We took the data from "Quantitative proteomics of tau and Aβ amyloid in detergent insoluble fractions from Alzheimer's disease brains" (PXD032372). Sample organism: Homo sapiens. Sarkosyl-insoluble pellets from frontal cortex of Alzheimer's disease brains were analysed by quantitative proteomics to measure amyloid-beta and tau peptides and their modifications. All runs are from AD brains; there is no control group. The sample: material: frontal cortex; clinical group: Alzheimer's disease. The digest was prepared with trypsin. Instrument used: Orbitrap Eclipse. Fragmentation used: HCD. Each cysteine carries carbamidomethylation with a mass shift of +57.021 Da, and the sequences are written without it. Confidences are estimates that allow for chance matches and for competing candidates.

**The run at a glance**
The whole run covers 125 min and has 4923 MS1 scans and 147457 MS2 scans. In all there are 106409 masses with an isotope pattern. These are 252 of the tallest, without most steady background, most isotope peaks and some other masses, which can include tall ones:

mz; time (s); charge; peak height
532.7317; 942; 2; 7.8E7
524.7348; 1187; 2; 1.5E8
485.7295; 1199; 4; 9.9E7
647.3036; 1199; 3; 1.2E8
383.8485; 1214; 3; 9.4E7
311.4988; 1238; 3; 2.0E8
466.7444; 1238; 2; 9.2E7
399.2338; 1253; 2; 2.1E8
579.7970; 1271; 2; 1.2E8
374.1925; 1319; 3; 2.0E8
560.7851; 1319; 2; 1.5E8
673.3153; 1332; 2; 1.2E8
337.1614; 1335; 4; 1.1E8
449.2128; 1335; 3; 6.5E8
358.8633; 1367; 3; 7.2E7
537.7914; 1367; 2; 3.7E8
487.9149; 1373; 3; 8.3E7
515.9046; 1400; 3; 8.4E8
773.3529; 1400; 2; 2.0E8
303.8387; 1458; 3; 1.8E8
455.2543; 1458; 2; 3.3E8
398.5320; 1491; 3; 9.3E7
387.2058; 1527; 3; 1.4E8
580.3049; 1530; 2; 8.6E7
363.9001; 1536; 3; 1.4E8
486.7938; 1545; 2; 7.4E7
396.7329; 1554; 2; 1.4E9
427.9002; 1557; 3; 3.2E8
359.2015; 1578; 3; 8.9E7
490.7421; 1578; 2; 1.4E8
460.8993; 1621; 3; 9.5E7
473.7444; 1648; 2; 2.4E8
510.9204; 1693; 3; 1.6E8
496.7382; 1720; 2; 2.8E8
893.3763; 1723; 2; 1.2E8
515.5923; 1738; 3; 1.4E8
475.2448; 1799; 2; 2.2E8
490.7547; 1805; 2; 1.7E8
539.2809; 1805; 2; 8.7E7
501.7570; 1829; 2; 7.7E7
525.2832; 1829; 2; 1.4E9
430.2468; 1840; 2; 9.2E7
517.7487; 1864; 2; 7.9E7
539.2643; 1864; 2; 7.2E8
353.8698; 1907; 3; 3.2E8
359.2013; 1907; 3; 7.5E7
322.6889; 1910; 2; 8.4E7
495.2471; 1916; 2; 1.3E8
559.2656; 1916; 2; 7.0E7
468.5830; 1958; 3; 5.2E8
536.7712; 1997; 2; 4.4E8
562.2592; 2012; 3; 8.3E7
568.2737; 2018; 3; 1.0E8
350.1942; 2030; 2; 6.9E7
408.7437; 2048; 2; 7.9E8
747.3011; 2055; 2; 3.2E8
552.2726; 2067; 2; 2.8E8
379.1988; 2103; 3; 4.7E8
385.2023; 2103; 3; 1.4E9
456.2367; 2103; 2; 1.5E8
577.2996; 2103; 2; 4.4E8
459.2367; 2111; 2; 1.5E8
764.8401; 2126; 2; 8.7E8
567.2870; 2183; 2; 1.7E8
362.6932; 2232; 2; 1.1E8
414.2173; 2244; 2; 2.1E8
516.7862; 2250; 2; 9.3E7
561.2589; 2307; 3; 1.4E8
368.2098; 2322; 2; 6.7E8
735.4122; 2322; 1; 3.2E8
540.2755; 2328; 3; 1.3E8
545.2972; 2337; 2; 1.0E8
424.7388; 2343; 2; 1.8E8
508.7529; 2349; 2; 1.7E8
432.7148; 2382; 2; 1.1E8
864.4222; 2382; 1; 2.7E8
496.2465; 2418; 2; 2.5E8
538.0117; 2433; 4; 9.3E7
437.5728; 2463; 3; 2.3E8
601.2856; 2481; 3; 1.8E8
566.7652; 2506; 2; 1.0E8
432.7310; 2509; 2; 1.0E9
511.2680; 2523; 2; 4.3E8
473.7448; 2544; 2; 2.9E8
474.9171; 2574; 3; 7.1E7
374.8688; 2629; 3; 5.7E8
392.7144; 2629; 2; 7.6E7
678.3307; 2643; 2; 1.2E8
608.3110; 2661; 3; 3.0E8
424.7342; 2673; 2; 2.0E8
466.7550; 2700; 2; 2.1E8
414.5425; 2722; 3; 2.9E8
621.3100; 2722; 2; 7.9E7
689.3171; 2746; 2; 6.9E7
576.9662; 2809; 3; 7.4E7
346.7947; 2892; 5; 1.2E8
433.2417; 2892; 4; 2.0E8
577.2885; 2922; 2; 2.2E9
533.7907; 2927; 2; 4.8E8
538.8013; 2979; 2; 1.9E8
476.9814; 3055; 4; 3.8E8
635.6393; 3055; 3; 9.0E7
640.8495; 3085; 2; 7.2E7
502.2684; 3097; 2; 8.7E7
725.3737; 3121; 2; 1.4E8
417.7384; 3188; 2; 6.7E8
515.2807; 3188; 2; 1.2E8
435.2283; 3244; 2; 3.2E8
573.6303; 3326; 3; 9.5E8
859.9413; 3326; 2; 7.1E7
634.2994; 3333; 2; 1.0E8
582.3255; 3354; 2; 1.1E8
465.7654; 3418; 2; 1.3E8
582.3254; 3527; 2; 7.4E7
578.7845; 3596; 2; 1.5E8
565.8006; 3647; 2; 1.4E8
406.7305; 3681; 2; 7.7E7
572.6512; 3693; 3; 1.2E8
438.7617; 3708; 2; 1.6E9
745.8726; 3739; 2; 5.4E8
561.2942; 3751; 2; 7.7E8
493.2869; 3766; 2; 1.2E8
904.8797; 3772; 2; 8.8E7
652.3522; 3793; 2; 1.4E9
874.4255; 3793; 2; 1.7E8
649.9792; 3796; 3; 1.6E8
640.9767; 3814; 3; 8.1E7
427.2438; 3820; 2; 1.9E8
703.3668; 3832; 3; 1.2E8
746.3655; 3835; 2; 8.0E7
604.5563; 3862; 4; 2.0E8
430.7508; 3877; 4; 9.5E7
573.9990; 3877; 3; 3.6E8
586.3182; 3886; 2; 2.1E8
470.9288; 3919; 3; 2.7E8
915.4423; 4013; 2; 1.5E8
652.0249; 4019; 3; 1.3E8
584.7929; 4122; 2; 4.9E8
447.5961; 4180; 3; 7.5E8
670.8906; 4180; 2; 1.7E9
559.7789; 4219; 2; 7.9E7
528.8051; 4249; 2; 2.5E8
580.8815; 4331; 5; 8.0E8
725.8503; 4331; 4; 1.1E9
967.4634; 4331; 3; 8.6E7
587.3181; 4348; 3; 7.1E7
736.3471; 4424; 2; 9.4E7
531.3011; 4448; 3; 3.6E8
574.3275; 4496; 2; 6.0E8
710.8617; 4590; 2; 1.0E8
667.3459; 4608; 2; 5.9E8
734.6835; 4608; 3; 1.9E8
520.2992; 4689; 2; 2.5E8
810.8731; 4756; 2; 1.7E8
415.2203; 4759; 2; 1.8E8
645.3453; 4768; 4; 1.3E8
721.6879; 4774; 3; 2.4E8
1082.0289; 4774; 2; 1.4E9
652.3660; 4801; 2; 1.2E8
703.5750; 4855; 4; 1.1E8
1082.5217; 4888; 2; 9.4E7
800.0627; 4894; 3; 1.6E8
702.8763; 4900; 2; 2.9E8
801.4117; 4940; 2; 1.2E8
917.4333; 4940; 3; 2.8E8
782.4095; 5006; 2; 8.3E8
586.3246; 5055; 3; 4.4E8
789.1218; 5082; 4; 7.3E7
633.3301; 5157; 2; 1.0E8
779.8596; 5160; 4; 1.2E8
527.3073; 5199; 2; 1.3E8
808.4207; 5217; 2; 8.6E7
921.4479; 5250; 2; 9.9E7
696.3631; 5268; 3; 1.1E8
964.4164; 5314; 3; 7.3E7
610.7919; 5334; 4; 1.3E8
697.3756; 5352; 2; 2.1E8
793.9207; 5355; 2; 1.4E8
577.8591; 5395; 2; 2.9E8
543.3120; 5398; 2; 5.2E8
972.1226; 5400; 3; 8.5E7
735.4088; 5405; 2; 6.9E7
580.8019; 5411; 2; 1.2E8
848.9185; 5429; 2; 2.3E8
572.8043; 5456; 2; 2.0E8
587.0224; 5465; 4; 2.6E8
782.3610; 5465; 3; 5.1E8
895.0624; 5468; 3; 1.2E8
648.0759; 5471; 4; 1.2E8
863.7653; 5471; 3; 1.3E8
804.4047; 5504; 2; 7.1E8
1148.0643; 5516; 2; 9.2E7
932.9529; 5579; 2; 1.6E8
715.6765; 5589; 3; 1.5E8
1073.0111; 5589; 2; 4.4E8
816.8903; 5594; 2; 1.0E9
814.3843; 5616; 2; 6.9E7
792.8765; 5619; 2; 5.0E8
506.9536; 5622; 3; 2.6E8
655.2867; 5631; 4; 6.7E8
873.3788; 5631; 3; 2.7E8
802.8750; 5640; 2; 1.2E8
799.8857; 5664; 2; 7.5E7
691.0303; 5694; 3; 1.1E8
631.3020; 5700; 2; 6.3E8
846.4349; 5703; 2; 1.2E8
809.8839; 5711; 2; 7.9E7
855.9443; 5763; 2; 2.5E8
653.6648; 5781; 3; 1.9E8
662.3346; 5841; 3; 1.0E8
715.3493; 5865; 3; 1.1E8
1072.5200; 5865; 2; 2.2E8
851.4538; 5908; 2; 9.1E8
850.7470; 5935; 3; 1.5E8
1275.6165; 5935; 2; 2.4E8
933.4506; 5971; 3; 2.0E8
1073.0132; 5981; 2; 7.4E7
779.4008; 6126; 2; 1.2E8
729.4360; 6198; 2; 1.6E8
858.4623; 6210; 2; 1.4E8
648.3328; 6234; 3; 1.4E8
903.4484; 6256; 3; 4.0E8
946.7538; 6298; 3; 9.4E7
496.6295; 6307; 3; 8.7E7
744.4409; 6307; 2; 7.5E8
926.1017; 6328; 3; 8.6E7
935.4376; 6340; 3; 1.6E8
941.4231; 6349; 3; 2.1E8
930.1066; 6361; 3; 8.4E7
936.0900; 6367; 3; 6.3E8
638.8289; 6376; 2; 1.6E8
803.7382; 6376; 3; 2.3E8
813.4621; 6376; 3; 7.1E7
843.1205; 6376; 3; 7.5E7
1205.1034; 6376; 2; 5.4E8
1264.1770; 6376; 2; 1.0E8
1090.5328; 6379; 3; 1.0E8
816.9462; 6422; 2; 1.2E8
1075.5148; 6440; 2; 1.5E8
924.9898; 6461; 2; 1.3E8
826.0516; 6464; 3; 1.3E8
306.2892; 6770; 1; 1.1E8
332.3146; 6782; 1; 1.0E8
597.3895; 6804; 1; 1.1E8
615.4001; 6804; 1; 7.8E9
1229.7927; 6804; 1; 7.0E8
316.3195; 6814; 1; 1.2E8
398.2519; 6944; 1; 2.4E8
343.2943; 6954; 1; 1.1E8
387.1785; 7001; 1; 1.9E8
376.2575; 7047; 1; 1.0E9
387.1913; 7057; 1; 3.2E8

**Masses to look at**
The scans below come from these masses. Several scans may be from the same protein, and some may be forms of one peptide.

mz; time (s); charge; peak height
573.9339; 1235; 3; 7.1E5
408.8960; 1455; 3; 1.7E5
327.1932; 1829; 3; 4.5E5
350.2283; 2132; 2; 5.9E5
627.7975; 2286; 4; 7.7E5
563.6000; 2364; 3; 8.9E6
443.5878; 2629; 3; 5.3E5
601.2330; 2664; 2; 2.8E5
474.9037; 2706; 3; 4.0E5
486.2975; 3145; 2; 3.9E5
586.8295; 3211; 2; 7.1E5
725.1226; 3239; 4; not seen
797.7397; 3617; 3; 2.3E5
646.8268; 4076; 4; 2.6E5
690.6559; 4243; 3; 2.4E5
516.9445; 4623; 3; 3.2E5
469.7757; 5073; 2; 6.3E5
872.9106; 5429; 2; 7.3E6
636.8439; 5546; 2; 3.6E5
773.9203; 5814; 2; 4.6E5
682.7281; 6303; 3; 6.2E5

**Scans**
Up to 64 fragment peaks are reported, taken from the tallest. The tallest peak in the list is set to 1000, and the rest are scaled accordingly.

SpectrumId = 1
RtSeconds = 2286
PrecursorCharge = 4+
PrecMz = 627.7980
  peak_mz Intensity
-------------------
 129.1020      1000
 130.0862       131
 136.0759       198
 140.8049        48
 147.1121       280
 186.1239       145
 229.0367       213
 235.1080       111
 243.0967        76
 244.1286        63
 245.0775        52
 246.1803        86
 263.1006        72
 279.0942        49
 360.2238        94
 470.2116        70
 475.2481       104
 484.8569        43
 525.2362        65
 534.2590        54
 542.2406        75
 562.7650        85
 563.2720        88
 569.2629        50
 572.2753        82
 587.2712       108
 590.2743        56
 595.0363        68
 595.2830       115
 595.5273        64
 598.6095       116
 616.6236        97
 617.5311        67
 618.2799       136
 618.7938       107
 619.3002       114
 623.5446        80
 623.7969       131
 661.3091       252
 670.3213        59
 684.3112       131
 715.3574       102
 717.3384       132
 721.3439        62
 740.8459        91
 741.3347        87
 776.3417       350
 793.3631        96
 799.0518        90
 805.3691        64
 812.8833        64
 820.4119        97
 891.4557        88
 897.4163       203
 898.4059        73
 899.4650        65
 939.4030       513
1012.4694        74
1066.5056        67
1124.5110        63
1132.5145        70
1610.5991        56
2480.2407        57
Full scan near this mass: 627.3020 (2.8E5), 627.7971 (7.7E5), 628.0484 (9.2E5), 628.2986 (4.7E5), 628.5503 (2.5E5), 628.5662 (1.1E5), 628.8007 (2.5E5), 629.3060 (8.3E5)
Suggested sequence: [Acetyl]-AEDKTKPSELDQGKYDADDNVK - 0.99
Peaks accounted for:
y1-H2O	129.1020
y1-NH3	130.0862
imm(Y)	136.0759
y1	147.1121
internal GK	186.1239
b2	243.0967
internal DK	244.1286
internal ED	245.0775
y2	246.1803
internal YD	279.0942
y3	360.2238
y8^2	470.2116
y4	475.2481
y9^2	534.2590
internal PSELD	542.2406
y10^2	562.7650
y10^2 iso1	563.2720
b5-H2O	569.2629
y5-H2O	572.2753
b5	587.2712
y5	590.2743
y16^3	598.6095
b16^3	616.6236
y11-NH3^2	618.2799
precursor-NH3^4	623.5446
precursor-NH3^4 iso1	623.7969
y6	661.3091
y12^2	684.3112
b6	715.3574
b13^2	721.3439
y13^2	740.8459
y7	776.3417
y21^3	799.0518
y14^2	805.3691
y16^2	897.4163
y8	939.4030
y10	1124.5110

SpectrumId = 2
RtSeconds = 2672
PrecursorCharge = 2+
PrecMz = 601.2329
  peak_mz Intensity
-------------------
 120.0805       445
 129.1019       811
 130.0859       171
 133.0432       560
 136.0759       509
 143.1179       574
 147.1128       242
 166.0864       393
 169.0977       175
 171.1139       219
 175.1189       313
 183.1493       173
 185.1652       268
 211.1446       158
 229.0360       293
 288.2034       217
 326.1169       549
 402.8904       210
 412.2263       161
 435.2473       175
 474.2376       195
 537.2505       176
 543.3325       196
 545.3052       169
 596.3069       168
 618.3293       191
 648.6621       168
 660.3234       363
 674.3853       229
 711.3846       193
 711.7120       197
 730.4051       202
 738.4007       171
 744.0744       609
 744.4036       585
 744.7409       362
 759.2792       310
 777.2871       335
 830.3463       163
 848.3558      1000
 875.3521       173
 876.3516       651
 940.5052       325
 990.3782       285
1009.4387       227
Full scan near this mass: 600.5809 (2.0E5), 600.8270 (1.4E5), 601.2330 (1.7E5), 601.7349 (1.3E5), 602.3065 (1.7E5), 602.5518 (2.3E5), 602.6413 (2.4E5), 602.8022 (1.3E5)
Suggested sequence: ERDCESVCF - 0.60; another sequence or form - 0.40
Peaks accounted for:
imm(F)	120.0805
imm(C(cam))	133.0432
y1	166.0864
y2	326.1169
b6-H2O	759.2792
b6	777.2871
a7	848.3558
b7	876.3516

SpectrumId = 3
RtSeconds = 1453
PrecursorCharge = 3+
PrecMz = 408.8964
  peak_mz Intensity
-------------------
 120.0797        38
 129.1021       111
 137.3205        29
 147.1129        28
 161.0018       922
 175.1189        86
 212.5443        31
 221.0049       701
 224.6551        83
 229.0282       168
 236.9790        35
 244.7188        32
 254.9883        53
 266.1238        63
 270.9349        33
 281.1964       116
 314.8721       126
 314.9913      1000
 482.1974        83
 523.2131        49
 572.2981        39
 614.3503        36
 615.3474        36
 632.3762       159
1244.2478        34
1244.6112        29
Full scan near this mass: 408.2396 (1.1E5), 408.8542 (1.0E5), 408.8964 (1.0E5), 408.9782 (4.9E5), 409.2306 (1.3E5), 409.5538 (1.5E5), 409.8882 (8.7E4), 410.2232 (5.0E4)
Suggested sequence: none found

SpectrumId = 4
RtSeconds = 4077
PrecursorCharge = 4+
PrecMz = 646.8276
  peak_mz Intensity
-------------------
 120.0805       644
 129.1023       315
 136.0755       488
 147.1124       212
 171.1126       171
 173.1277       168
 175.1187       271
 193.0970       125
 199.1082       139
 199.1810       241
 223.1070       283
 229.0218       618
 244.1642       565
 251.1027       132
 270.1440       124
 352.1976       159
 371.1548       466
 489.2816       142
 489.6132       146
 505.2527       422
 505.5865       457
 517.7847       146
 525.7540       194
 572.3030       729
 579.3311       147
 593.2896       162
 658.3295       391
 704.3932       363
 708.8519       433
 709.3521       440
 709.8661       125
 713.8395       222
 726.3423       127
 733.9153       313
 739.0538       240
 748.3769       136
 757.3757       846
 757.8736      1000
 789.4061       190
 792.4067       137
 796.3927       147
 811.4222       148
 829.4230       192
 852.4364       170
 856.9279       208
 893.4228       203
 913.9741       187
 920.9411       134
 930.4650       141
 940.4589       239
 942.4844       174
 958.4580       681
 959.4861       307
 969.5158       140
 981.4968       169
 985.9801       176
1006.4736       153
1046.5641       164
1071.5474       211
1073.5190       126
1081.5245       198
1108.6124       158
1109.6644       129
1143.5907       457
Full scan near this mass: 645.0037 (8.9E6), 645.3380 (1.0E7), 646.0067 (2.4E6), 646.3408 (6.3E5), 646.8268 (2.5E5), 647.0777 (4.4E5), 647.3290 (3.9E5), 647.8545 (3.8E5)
Suggested sequence: ITHLNYSELPTGDPSGIEKDELR - 0.99
Peaks accounted for:
imm(Y)	136.0755
y1	175.1187
b3	352.1976
internal PTGD	371.1548
y14^3	505.2527
y14^3 iso1	505.5865
y10^2	572.3030
b5	579.3311
y21^4	593.2896
y12^2	658.3295
y13^2	708.8519
y13^2 iso1	709.3521
y14-H2O^2	748.3769
y14^2	757.3757
y14^2 iso1	757.8736
y6	789.4061
b7-H2O	811.4222
b7	829.4230
a8	930.4650
b8-H2O	940.4589
y8-NH3	942.4844
b8	958.4580
y9	1046.5641
b9	1071.5474
y10	1143.5907

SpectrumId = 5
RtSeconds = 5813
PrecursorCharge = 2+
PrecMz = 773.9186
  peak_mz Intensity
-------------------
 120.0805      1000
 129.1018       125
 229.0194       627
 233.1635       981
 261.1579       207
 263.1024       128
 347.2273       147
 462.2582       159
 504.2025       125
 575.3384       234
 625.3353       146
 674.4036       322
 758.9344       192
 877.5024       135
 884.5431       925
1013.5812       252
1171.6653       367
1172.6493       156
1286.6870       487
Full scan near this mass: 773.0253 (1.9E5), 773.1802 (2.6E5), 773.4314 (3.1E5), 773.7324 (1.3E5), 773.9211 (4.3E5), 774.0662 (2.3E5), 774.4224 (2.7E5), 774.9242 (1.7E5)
Suggested sequence: LFDGTEPIVLDSLK - 0.99
Peaks accounted for:
imm(F)	120.0805
y1-H2O	129.1018
a2	233.1635
b2	261.1579
internal FD	263.1024
y3	347.2273
y4	462.2582
y5	575.3384
y6	674.4036
y8	884.5431
y9	1013.5812
y11	1171.6653
y12	1286.6870

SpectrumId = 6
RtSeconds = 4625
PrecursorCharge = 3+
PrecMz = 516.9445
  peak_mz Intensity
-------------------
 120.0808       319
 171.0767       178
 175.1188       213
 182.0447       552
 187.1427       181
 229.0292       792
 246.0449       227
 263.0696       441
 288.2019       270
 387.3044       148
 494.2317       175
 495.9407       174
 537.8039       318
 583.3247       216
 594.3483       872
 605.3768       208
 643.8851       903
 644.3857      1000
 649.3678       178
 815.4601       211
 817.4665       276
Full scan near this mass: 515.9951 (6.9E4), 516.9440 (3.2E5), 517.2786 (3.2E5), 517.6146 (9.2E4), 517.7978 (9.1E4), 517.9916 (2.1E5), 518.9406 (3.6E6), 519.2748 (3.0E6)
Suggested sequence: DM[Oxidation]VITRPDIGFLR - 0.99
Peaks accounted for:
imm(F)	120.0808
y1	175.1188
b2	263.0696
y2	288.2019
y9^2	537.8039
y10^2	594.3483
y5	605.3768
y11^2	643.8851
y11^2 iso1	644.3857
y7	817.4665

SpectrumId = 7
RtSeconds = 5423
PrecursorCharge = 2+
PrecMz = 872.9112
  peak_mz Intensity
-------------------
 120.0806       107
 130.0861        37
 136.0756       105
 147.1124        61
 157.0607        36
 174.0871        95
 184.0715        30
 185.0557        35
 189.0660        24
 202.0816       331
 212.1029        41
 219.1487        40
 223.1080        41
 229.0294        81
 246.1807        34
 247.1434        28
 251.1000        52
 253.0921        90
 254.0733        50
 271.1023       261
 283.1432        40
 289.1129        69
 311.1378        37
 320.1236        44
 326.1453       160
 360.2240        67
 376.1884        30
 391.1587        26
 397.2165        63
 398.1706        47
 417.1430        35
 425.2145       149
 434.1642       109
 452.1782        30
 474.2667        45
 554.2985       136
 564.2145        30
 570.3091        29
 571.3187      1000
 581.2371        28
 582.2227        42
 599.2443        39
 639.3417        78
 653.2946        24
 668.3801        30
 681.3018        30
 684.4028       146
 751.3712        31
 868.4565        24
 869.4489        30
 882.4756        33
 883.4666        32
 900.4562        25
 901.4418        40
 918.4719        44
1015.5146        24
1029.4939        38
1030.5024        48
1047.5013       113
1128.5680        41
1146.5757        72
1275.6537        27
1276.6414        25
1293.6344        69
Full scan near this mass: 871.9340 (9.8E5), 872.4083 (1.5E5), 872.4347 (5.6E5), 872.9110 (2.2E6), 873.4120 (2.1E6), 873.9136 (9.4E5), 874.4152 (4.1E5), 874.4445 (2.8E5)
Suggested sequence: unknown

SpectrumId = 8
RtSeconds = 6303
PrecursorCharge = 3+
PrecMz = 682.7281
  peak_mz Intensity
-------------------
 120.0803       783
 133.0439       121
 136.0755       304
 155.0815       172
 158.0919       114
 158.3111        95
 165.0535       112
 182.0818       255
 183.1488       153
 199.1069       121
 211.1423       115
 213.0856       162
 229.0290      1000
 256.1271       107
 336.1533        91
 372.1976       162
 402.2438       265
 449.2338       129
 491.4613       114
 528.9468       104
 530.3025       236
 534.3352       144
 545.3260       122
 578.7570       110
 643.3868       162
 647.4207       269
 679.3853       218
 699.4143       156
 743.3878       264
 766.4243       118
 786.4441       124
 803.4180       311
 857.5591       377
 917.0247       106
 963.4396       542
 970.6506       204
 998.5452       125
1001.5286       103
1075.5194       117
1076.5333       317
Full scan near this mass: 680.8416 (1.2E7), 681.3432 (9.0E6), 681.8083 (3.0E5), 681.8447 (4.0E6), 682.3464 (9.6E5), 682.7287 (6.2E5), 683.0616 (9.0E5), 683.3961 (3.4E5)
Suggested sequence: VIIAHLPLLICCLQGLGR - 0.99
Peaks accounted for:
imm(C(cam))	133.0439
y1-NH3	158.0919
y4	402.2438
y5	530.3025
b5	534.3352
y6	643.3868
b6	647.4207
y7	803.4180
b8	857.5591
y8	963.4396
b9	970.6506
y9	1076.5333

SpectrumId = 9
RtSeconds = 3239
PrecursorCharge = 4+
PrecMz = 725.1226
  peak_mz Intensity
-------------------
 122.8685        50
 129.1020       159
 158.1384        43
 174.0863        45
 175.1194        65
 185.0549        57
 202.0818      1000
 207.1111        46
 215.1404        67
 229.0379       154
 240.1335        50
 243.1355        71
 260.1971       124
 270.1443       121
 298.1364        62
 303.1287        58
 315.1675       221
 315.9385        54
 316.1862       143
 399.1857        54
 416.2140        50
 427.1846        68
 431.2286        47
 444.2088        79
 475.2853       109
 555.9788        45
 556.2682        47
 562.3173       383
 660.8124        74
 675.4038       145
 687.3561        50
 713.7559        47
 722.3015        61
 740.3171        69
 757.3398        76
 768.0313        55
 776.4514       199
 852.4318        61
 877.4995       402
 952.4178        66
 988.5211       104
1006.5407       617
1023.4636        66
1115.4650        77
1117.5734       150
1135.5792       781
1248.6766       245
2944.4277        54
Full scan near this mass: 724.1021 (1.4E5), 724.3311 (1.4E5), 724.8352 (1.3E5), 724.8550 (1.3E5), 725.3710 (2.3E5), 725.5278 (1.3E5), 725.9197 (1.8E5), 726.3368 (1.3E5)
Suggested sequence: unknown

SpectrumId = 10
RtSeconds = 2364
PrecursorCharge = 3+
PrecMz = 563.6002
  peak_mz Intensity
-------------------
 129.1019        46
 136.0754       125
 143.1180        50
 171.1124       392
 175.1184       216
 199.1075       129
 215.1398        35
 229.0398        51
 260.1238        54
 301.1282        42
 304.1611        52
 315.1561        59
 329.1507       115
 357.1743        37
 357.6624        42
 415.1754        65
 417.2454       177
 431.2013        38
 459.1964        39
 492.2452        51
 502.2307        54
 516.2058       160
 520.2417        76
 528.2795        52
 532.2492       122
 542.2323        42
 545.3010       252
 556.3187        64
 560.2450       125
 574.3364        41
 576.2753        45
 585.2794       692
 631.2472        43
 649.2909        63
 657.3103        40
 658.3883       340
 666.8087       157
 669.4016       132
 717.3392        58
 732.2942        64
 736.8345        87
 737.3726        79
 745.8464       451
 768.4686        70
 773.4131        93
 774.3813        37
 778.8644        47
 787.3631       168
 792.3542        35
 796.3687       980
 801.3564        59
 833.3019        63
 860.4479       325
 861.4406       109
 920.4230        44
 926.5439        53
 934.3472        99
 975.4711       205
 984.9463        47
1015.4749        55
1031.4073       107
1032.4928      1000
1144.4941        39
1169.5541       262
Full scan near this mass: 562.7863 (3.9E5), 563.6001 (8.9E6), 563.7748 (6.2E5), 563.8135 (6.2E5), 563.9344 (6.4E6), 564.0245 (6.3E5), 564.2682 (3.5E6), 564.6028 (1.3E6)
Suggested sequence: unassigned

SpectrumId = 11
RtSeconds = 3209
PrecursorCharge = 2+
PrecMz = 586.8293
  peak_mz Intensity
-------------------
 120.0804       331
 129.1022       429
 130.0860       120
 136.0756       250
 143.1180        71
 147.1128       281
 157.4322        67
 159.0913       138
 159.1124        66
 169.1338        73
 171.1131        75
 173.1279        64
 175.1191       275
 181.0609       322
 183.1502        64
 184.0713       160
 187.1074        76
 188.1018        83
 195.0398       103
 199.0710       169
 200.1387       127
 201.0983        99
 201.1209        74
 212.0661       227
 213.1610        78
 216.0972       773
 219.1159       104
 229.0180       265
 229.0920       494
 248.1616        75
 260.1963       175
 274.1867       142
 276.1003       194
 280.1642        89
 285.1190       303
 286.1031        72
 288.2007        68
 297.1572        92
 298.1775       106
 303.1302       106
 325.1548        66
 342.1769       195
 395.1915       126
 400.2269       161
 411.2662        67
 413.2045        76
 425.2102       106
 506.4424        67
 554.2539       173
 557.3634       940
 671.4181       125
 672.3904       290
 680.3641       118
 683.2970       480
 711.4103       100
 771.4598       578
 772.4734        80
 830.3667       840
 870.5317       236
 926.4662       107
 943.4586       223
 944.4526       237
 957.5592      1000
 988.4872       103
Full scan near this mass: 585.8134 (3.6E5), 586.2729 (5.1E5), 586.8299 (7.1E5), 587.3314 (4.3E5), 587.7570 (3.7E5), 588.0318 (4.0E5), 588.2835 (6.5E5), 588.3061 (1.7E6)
Suggested sequence: SQSVVDPTVLK - 0.99
Peaks accounted for:
y1-H2O	129.1022
y1-NH3	130.0860
y1	147.1128
a2	188.1018
b2-NH3	199.0710
b2	216.0972
y2	260.1963
internal PTV-H2O	280.1642
b3-H2O	285.1190
b3-NH3	286.1031
internal PTV	298.1775
b3	303.1302
internal VDPT	413.2045
y5	557.3634
y6	672.3904
y7	771.4598
y8	870.5317
y9	957.5592
Probable second peptide in the scan: NNIFEESYR (2+), giving y1 175.1191, b2 229.0920, b3 342.1769, y3 425.2102, y4 554.2539, y5 683.2970, y6 830.3667

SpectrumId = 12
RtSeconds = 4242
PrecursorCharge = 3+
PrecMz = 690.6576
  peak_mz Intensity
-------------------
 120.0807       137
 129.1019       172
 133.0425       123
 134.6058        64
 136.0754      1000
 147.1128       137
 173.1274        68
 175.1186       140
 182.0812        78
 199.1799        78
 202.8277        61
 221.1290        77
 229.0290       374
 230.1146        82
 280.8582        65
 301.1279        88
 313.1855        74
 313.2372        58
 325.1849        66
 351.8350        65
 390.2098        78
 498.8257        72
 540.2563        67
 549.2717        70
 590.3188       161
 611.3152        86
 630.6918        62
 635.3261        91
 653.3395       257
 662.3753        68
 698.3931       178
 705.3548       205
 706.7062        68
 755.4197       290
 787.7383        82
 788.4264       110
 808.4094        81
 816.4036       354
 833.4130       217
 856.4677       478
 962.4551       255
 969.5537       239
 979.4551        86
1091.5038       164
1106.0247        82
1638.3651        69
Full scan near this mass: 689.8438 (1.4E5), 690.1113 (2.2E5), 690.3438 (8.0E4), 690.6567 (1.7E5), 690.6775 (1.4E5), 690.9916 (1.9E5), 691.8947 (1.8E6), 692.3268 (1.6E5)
Suggested sequence: HSFPALYYEEGADSLSQR - 0.99
Peaks accounted for:
imm(F)	120.0807
imm(Y)	136.0754
y1	175.1186
y3	390.2098
b5	540.2563
y5	590.3188
b6-H2O	635.3261
b6	653.3395
y6	705.3548
b7	816.4036
y8	833.4130
y9	962.4551
b8	979.4551
y10	1091.5038

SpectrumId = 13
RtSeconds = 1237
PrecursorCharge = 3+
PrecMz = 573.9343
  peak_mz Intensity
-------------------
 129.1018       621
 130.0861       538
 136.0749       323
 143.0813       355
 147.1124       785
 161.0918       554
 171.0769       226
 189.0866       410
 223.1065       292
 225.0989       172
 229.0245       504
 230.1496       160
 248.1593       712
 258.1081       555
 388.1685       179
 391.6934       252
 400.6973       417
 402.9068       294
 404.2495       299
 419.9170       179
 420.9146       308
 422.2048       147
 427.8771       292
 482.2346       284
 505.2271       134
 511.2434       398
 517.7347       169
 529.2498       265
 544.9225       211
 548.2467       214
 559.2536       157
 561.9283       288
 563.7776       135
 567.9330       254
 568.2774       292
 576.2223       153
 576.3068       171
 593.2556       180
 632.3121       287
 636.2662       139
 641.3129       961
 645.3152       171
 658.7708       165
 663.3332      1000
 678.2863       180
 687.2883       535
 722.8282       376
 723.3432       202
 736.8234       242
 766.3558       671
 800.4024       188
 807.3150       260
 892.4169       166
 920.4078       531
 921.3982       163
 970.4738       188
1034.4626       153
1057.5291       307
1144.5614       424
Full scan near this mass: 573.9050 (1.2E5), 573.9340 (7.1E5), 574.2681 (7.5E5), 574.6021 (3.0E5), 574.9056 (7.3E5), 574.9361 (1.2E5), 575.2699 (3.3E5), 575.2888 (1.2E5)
Suggested sequence: unknown

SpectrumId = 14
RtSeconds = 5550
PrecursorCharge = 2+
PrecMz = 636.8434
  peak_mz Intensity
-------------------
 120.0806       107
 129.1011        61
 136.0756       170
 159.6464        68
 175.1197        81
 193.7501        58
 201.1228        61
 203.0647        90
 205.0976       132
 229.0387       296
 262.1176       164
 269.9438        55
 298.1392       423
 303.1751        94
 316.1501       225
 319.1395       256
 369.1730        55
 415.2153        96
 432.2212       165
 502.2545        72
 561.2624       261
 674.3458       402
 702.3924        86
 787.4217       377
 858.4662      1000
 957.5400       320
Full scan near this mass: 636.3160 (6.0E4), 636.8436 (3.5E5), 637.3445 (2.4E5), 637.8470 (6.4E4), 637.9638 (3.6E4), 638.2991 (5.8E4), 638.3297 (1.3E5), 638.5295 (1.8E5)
Suggested sequence: DSLVALLEEQR - 0.99
Peaks accounted for:
y1	175.1197
internal SL	201.1228
b2	203.0647
b3-H2O	298.1392
y2	303.1751
b3	316.1501
b4	415.2153
y3	432.2212
y4	561.2624
y5	674.3458
y6	787.4217
y7	858.4662
y8	957.5400

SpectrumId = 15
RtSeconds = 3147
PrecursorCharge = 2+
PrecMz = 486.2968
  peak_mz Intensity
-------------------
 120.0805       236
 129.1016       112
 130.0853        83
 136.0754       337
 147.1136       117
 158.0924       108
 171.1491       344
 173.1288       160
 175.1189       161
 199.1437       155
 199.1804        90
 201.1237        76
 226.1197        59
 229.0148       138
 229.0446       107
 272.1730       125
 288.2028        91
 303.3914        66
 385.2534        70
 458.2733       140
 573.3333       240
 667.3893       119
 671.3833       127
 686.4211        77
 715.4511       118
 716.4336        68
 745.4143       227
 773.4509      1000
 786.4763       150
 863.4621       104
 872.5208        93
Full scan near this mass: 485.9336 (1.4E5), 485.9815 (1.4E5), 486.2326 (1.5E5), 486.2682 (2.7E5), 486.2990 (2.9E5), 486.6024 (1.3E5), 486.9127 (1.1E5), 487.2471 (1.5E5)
Suggested sequence: VVSLSTPIR - 0.99
Peaks accounted for:
y1-NH3	158.0924
a2	171.1491
internal SL-CO	173.1288
y1	175.1189
b2	199.1437
internal SL	201.1237
y2	288.2028
y3	385.2534
y5	573.3333
y6	686.4211
y7	773.4509
y8	872.5208

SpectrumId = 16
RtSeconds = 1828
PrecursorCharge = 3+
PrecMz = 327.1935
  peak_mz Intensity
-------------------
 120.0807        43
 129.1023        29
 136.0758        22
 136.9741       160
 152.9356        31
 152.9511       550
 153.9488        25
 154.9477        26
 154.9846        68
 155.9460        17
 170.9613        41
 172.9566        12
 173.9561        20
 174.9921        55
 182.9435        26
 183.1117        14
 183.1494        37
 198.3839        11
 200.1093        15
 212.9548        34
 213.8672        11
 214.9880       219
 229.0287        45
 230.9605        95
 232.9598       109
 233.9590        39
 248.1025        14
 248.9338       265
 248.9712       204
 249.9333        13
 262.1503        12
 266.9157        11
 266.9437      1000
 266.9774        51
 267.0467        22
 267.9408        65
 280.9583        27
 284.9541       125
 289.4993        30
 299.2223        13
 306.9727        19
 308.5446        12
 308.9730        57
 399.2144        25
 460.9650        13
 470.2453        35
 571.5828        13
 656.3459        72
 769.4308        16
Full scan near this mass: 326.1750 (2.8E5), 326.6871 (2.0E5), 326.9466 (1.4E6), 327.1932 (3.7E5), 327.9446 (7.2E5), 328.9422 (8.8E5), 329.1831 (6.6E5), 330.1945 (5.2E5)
Suggested sequence: LPLSVAHSR - 0.90
Peaks accounted for:
a2	183.1494
y3^2	200.1093
y2	262.1503
y8^3	289.4993
y4	470.2453
y6	656.3459
y7	769.4308

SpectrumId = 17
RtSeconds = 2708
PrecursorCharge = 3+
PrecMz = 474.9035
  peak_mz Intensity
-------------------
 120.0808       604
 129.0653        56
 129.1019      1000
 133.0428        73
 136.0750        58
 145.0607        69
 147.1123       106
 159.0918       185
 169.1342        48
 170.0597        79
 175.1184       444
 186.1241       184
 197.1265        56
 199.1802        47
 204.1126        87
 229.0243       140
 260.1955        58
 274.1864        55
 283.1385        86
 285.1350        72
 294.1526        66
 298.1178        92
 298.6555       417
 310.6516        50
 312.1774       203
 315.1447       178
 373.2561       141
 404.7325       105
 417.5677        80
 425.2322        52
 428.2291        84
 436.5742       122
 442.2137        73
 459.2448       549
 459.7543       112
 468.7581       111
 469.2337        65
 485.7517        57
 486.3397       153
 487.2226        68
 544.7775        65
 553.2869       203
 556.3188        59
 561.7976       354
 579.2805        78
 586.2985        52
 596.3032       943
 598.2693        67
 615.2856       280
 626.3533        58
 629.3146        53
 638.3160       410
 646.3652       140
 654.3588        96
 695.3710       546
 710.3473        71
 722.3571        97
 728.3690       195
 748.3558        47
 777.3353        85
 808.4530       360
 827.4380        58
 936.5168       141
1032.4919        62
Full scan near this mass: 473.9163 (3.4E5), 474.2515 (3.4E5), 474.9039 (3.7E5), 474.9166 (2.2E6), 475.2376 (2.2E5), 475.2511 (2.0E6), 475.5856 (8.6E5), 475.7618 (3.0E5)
Suggested sequence: FSRPCECLVVR - 0.99
Peaks accounted for:
imm(F)	120.0808
imm(C(cam))	133.0428
y1	175.1184
y2	274.1864
y3	373.2561
precursor-NH3^3	469.2337
y4	486.3397
y10-H2O^2	629.3146
y10^2	638.3160
y5	646.3652
b6	777.3353
y8	1032.4919
Probable second peptide in the scan: DGKWQIVHFHR (3+), giving y2 312.1774, y3 459.2448, y4 596.3032, b5 615.2856, y5 695.3710, b6 728.3690, y6 808.4530, b7 827.4380, y7 936.5168

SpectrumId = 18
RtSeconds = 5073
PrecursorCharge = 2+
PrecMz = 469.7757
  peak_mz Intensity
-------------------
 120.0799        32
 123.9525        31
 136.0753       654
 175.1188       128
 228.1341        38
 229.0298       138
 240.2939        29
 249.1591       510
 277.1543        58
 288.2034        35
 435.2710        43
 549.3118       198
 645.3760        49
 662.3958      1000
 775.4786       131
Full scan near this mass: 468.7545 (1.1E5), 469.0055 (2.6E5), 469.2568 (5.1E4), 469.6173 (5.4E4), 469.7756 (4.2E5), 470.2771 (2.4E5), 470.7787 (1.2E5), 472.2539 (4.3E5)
Suggested sequence: YILNFLR - 0.99
Peaks accounted for:
imm(F)	120.0799
imm(Y)	136.0753
y1	175.1188
internal LN	228.1341
a2	249.1591
b2	277.1543
y2	288.2034
y3	435.2710
y4	549.3118
y5-NH3	645.3760
y5	662.3958
y6	775.4786

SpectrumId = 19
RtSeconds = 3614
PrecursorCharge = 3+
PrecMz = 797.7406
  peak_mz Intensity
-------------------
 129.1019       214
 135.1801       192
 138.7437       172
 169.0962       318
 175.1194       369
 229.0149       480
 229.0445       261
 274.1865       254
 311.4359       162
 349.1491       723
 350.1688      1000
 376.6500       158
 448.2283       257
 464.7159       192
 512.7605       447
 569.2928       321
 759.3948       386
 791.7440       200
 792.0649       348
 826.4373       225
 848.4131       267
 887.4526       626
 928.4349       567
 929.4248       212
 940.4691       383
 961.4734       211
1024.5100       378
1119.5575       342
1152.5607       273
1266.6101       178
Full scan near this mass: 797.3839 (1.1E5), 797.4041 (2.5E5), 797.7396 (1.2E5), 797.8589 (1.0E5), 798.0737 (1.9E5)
Suggested sequence: ARLELNENPDTLHQDIQEVR via the M+1 peak - 0.90
Peaks accounted for:
y1	175.1194
y2	274.1865
y8^2	512.7605
y9^2	569.2928
y6	759.3948
b7	826.4373
y7	887.4526
b8	940.4691
y8	1024.5100
b10	1152.5607

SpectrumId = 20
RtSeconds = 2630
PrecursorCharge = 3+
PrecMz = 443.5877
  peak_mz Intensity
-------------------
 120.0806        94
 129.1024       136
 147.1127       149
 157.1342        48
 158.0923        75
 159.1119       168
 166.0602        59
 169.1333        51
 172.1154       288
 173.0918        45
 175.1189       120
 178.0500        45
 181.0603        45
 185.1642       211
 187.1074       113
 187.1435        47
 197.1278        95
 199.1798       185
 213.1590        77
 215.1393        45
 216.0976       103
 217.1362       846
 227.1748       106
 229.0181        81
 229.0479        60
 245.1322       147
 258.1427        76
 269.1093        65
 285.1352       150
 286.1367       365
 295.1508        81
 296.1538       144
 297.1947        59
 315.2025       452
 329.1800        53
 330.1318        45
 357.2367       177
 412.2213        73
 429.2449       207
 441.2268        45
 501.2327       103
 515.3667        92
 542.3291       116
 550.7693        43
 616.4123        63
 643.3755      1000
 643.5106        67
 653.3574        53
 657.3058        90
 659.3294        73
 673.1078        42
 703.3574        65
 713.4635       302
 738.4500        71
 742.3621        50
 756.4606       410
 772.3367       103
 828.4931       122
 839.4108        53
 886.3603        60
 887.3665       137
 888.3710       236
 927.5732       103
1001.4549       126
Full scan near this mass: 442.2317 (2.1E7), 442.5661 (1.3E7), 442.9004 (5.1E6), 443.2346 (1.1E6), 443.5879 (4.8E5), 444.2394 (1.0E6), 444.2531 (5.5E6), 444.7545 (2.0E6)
Against scan 11, the neutral mass is about 156.10 Da heavier. Recurring here: scan 11's b2. Shifted by that mass: that scan's y5 to 713.4635 (y6 here), y6 to 828.4931 (y7 here).
Suggested sequence: SQSVVDPTVLKR - 0.90
Peaks accounted for:
y1-NH3	158.0923
y1	175.1189
b2	216.0976
y6^2	357.2367
y4	515.3667
y5	616.4123
y6	713.4635
y7	828.4931
Probable second peptide in the scan: MLTINPAK (2+), giving y1 147.1127, b2 245.1322, y3 315.2025, y4 429.2449, y5 542.3291, y6 643.3755, y7 756.4606

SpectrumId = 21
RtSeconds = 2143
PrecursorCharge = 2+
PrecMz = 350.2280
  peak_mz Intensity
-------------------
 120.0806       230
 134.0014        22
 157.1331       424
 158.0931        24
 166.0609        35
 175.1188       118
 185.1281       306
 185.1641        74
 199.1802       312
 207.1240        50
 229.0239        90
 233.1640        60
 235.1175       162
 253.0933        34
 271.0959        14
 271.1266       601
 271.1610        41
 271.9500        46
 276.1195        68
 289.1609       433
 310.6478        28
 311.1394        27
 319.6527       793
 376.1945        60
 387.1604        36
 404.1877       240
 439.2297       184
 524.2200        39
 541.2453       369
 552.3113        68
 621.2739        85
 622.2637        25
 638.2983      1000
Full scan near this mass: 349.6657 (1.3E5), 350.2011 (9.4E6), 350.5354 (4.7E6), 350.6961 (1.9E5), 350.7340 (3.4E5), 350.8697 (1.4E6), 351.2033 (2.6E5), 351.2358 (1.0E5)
Suggested sequence: no confident match

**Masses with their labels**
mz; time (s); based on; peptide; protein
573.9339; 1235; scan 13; unknown; -
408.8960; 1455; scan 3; unknown; -
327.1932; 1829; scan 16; LPLSVAHSR; CAMTA2
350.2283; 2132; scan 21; unknown; -
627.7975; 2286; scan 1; [Acetyl]-AEDKTKPSELDQGKYDADDNVK; RABL2A (or a close relative)
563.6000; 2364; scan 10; unknown; -
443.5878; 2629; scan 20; SQSVVDPTVLKR; CLVS2
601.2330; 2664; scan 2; ERDCESVCF (uncertain); GTF3C1, if the peptide is right
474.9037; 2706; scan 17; FSRPCECLVVR; KCTD1
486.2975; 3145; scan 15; VVSLSTPIR; TSPYL4
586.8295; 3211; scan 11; SQSVVDPTVLK; CLVS2
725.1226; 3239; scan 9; unknown; -
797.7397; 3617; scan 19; ARLELNENPDTLHQDIQEVR via the M+1 peak; CLVS2
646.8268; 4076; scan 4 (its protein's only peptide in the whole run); ITHLNYSELPTGDPSGIEKDELR; LRATD1 (rests on one peptide)
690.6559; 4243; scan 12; HSFPALYYEEGADSLSQR; ELFN2
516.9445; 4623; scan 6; DM[Oxidation]VITRPDIGFLR; CLVS2
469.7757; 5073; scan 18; YILNFLR; KCTD1 (or a close relative)
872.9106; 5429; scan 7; unknown; -
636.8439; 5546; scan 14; DSLVALLEEQR; MICAL3
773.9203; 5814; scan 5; LFDGTEPIVLDSLK; KCTD1
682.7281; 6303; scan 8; VIIAHLPLLICCLQGLGR; PI4KA

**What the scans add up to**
- Scans 5, 17 and 18: 3 peptides of BTB/POZ domain-containing protein KCTD1 (KCTD1, Q719H9). These scans cover residues 59-72, 86-92 and 136-146 of its 257 residues. 1 of the peptides could also come from a close relative.
- Scans 6, 11, 19 and 20: 4 peptides of Clavesin-2 (CLVS2, Q5SYC1). These scans cover residues 16-48 and 300-311 of its 327 residues.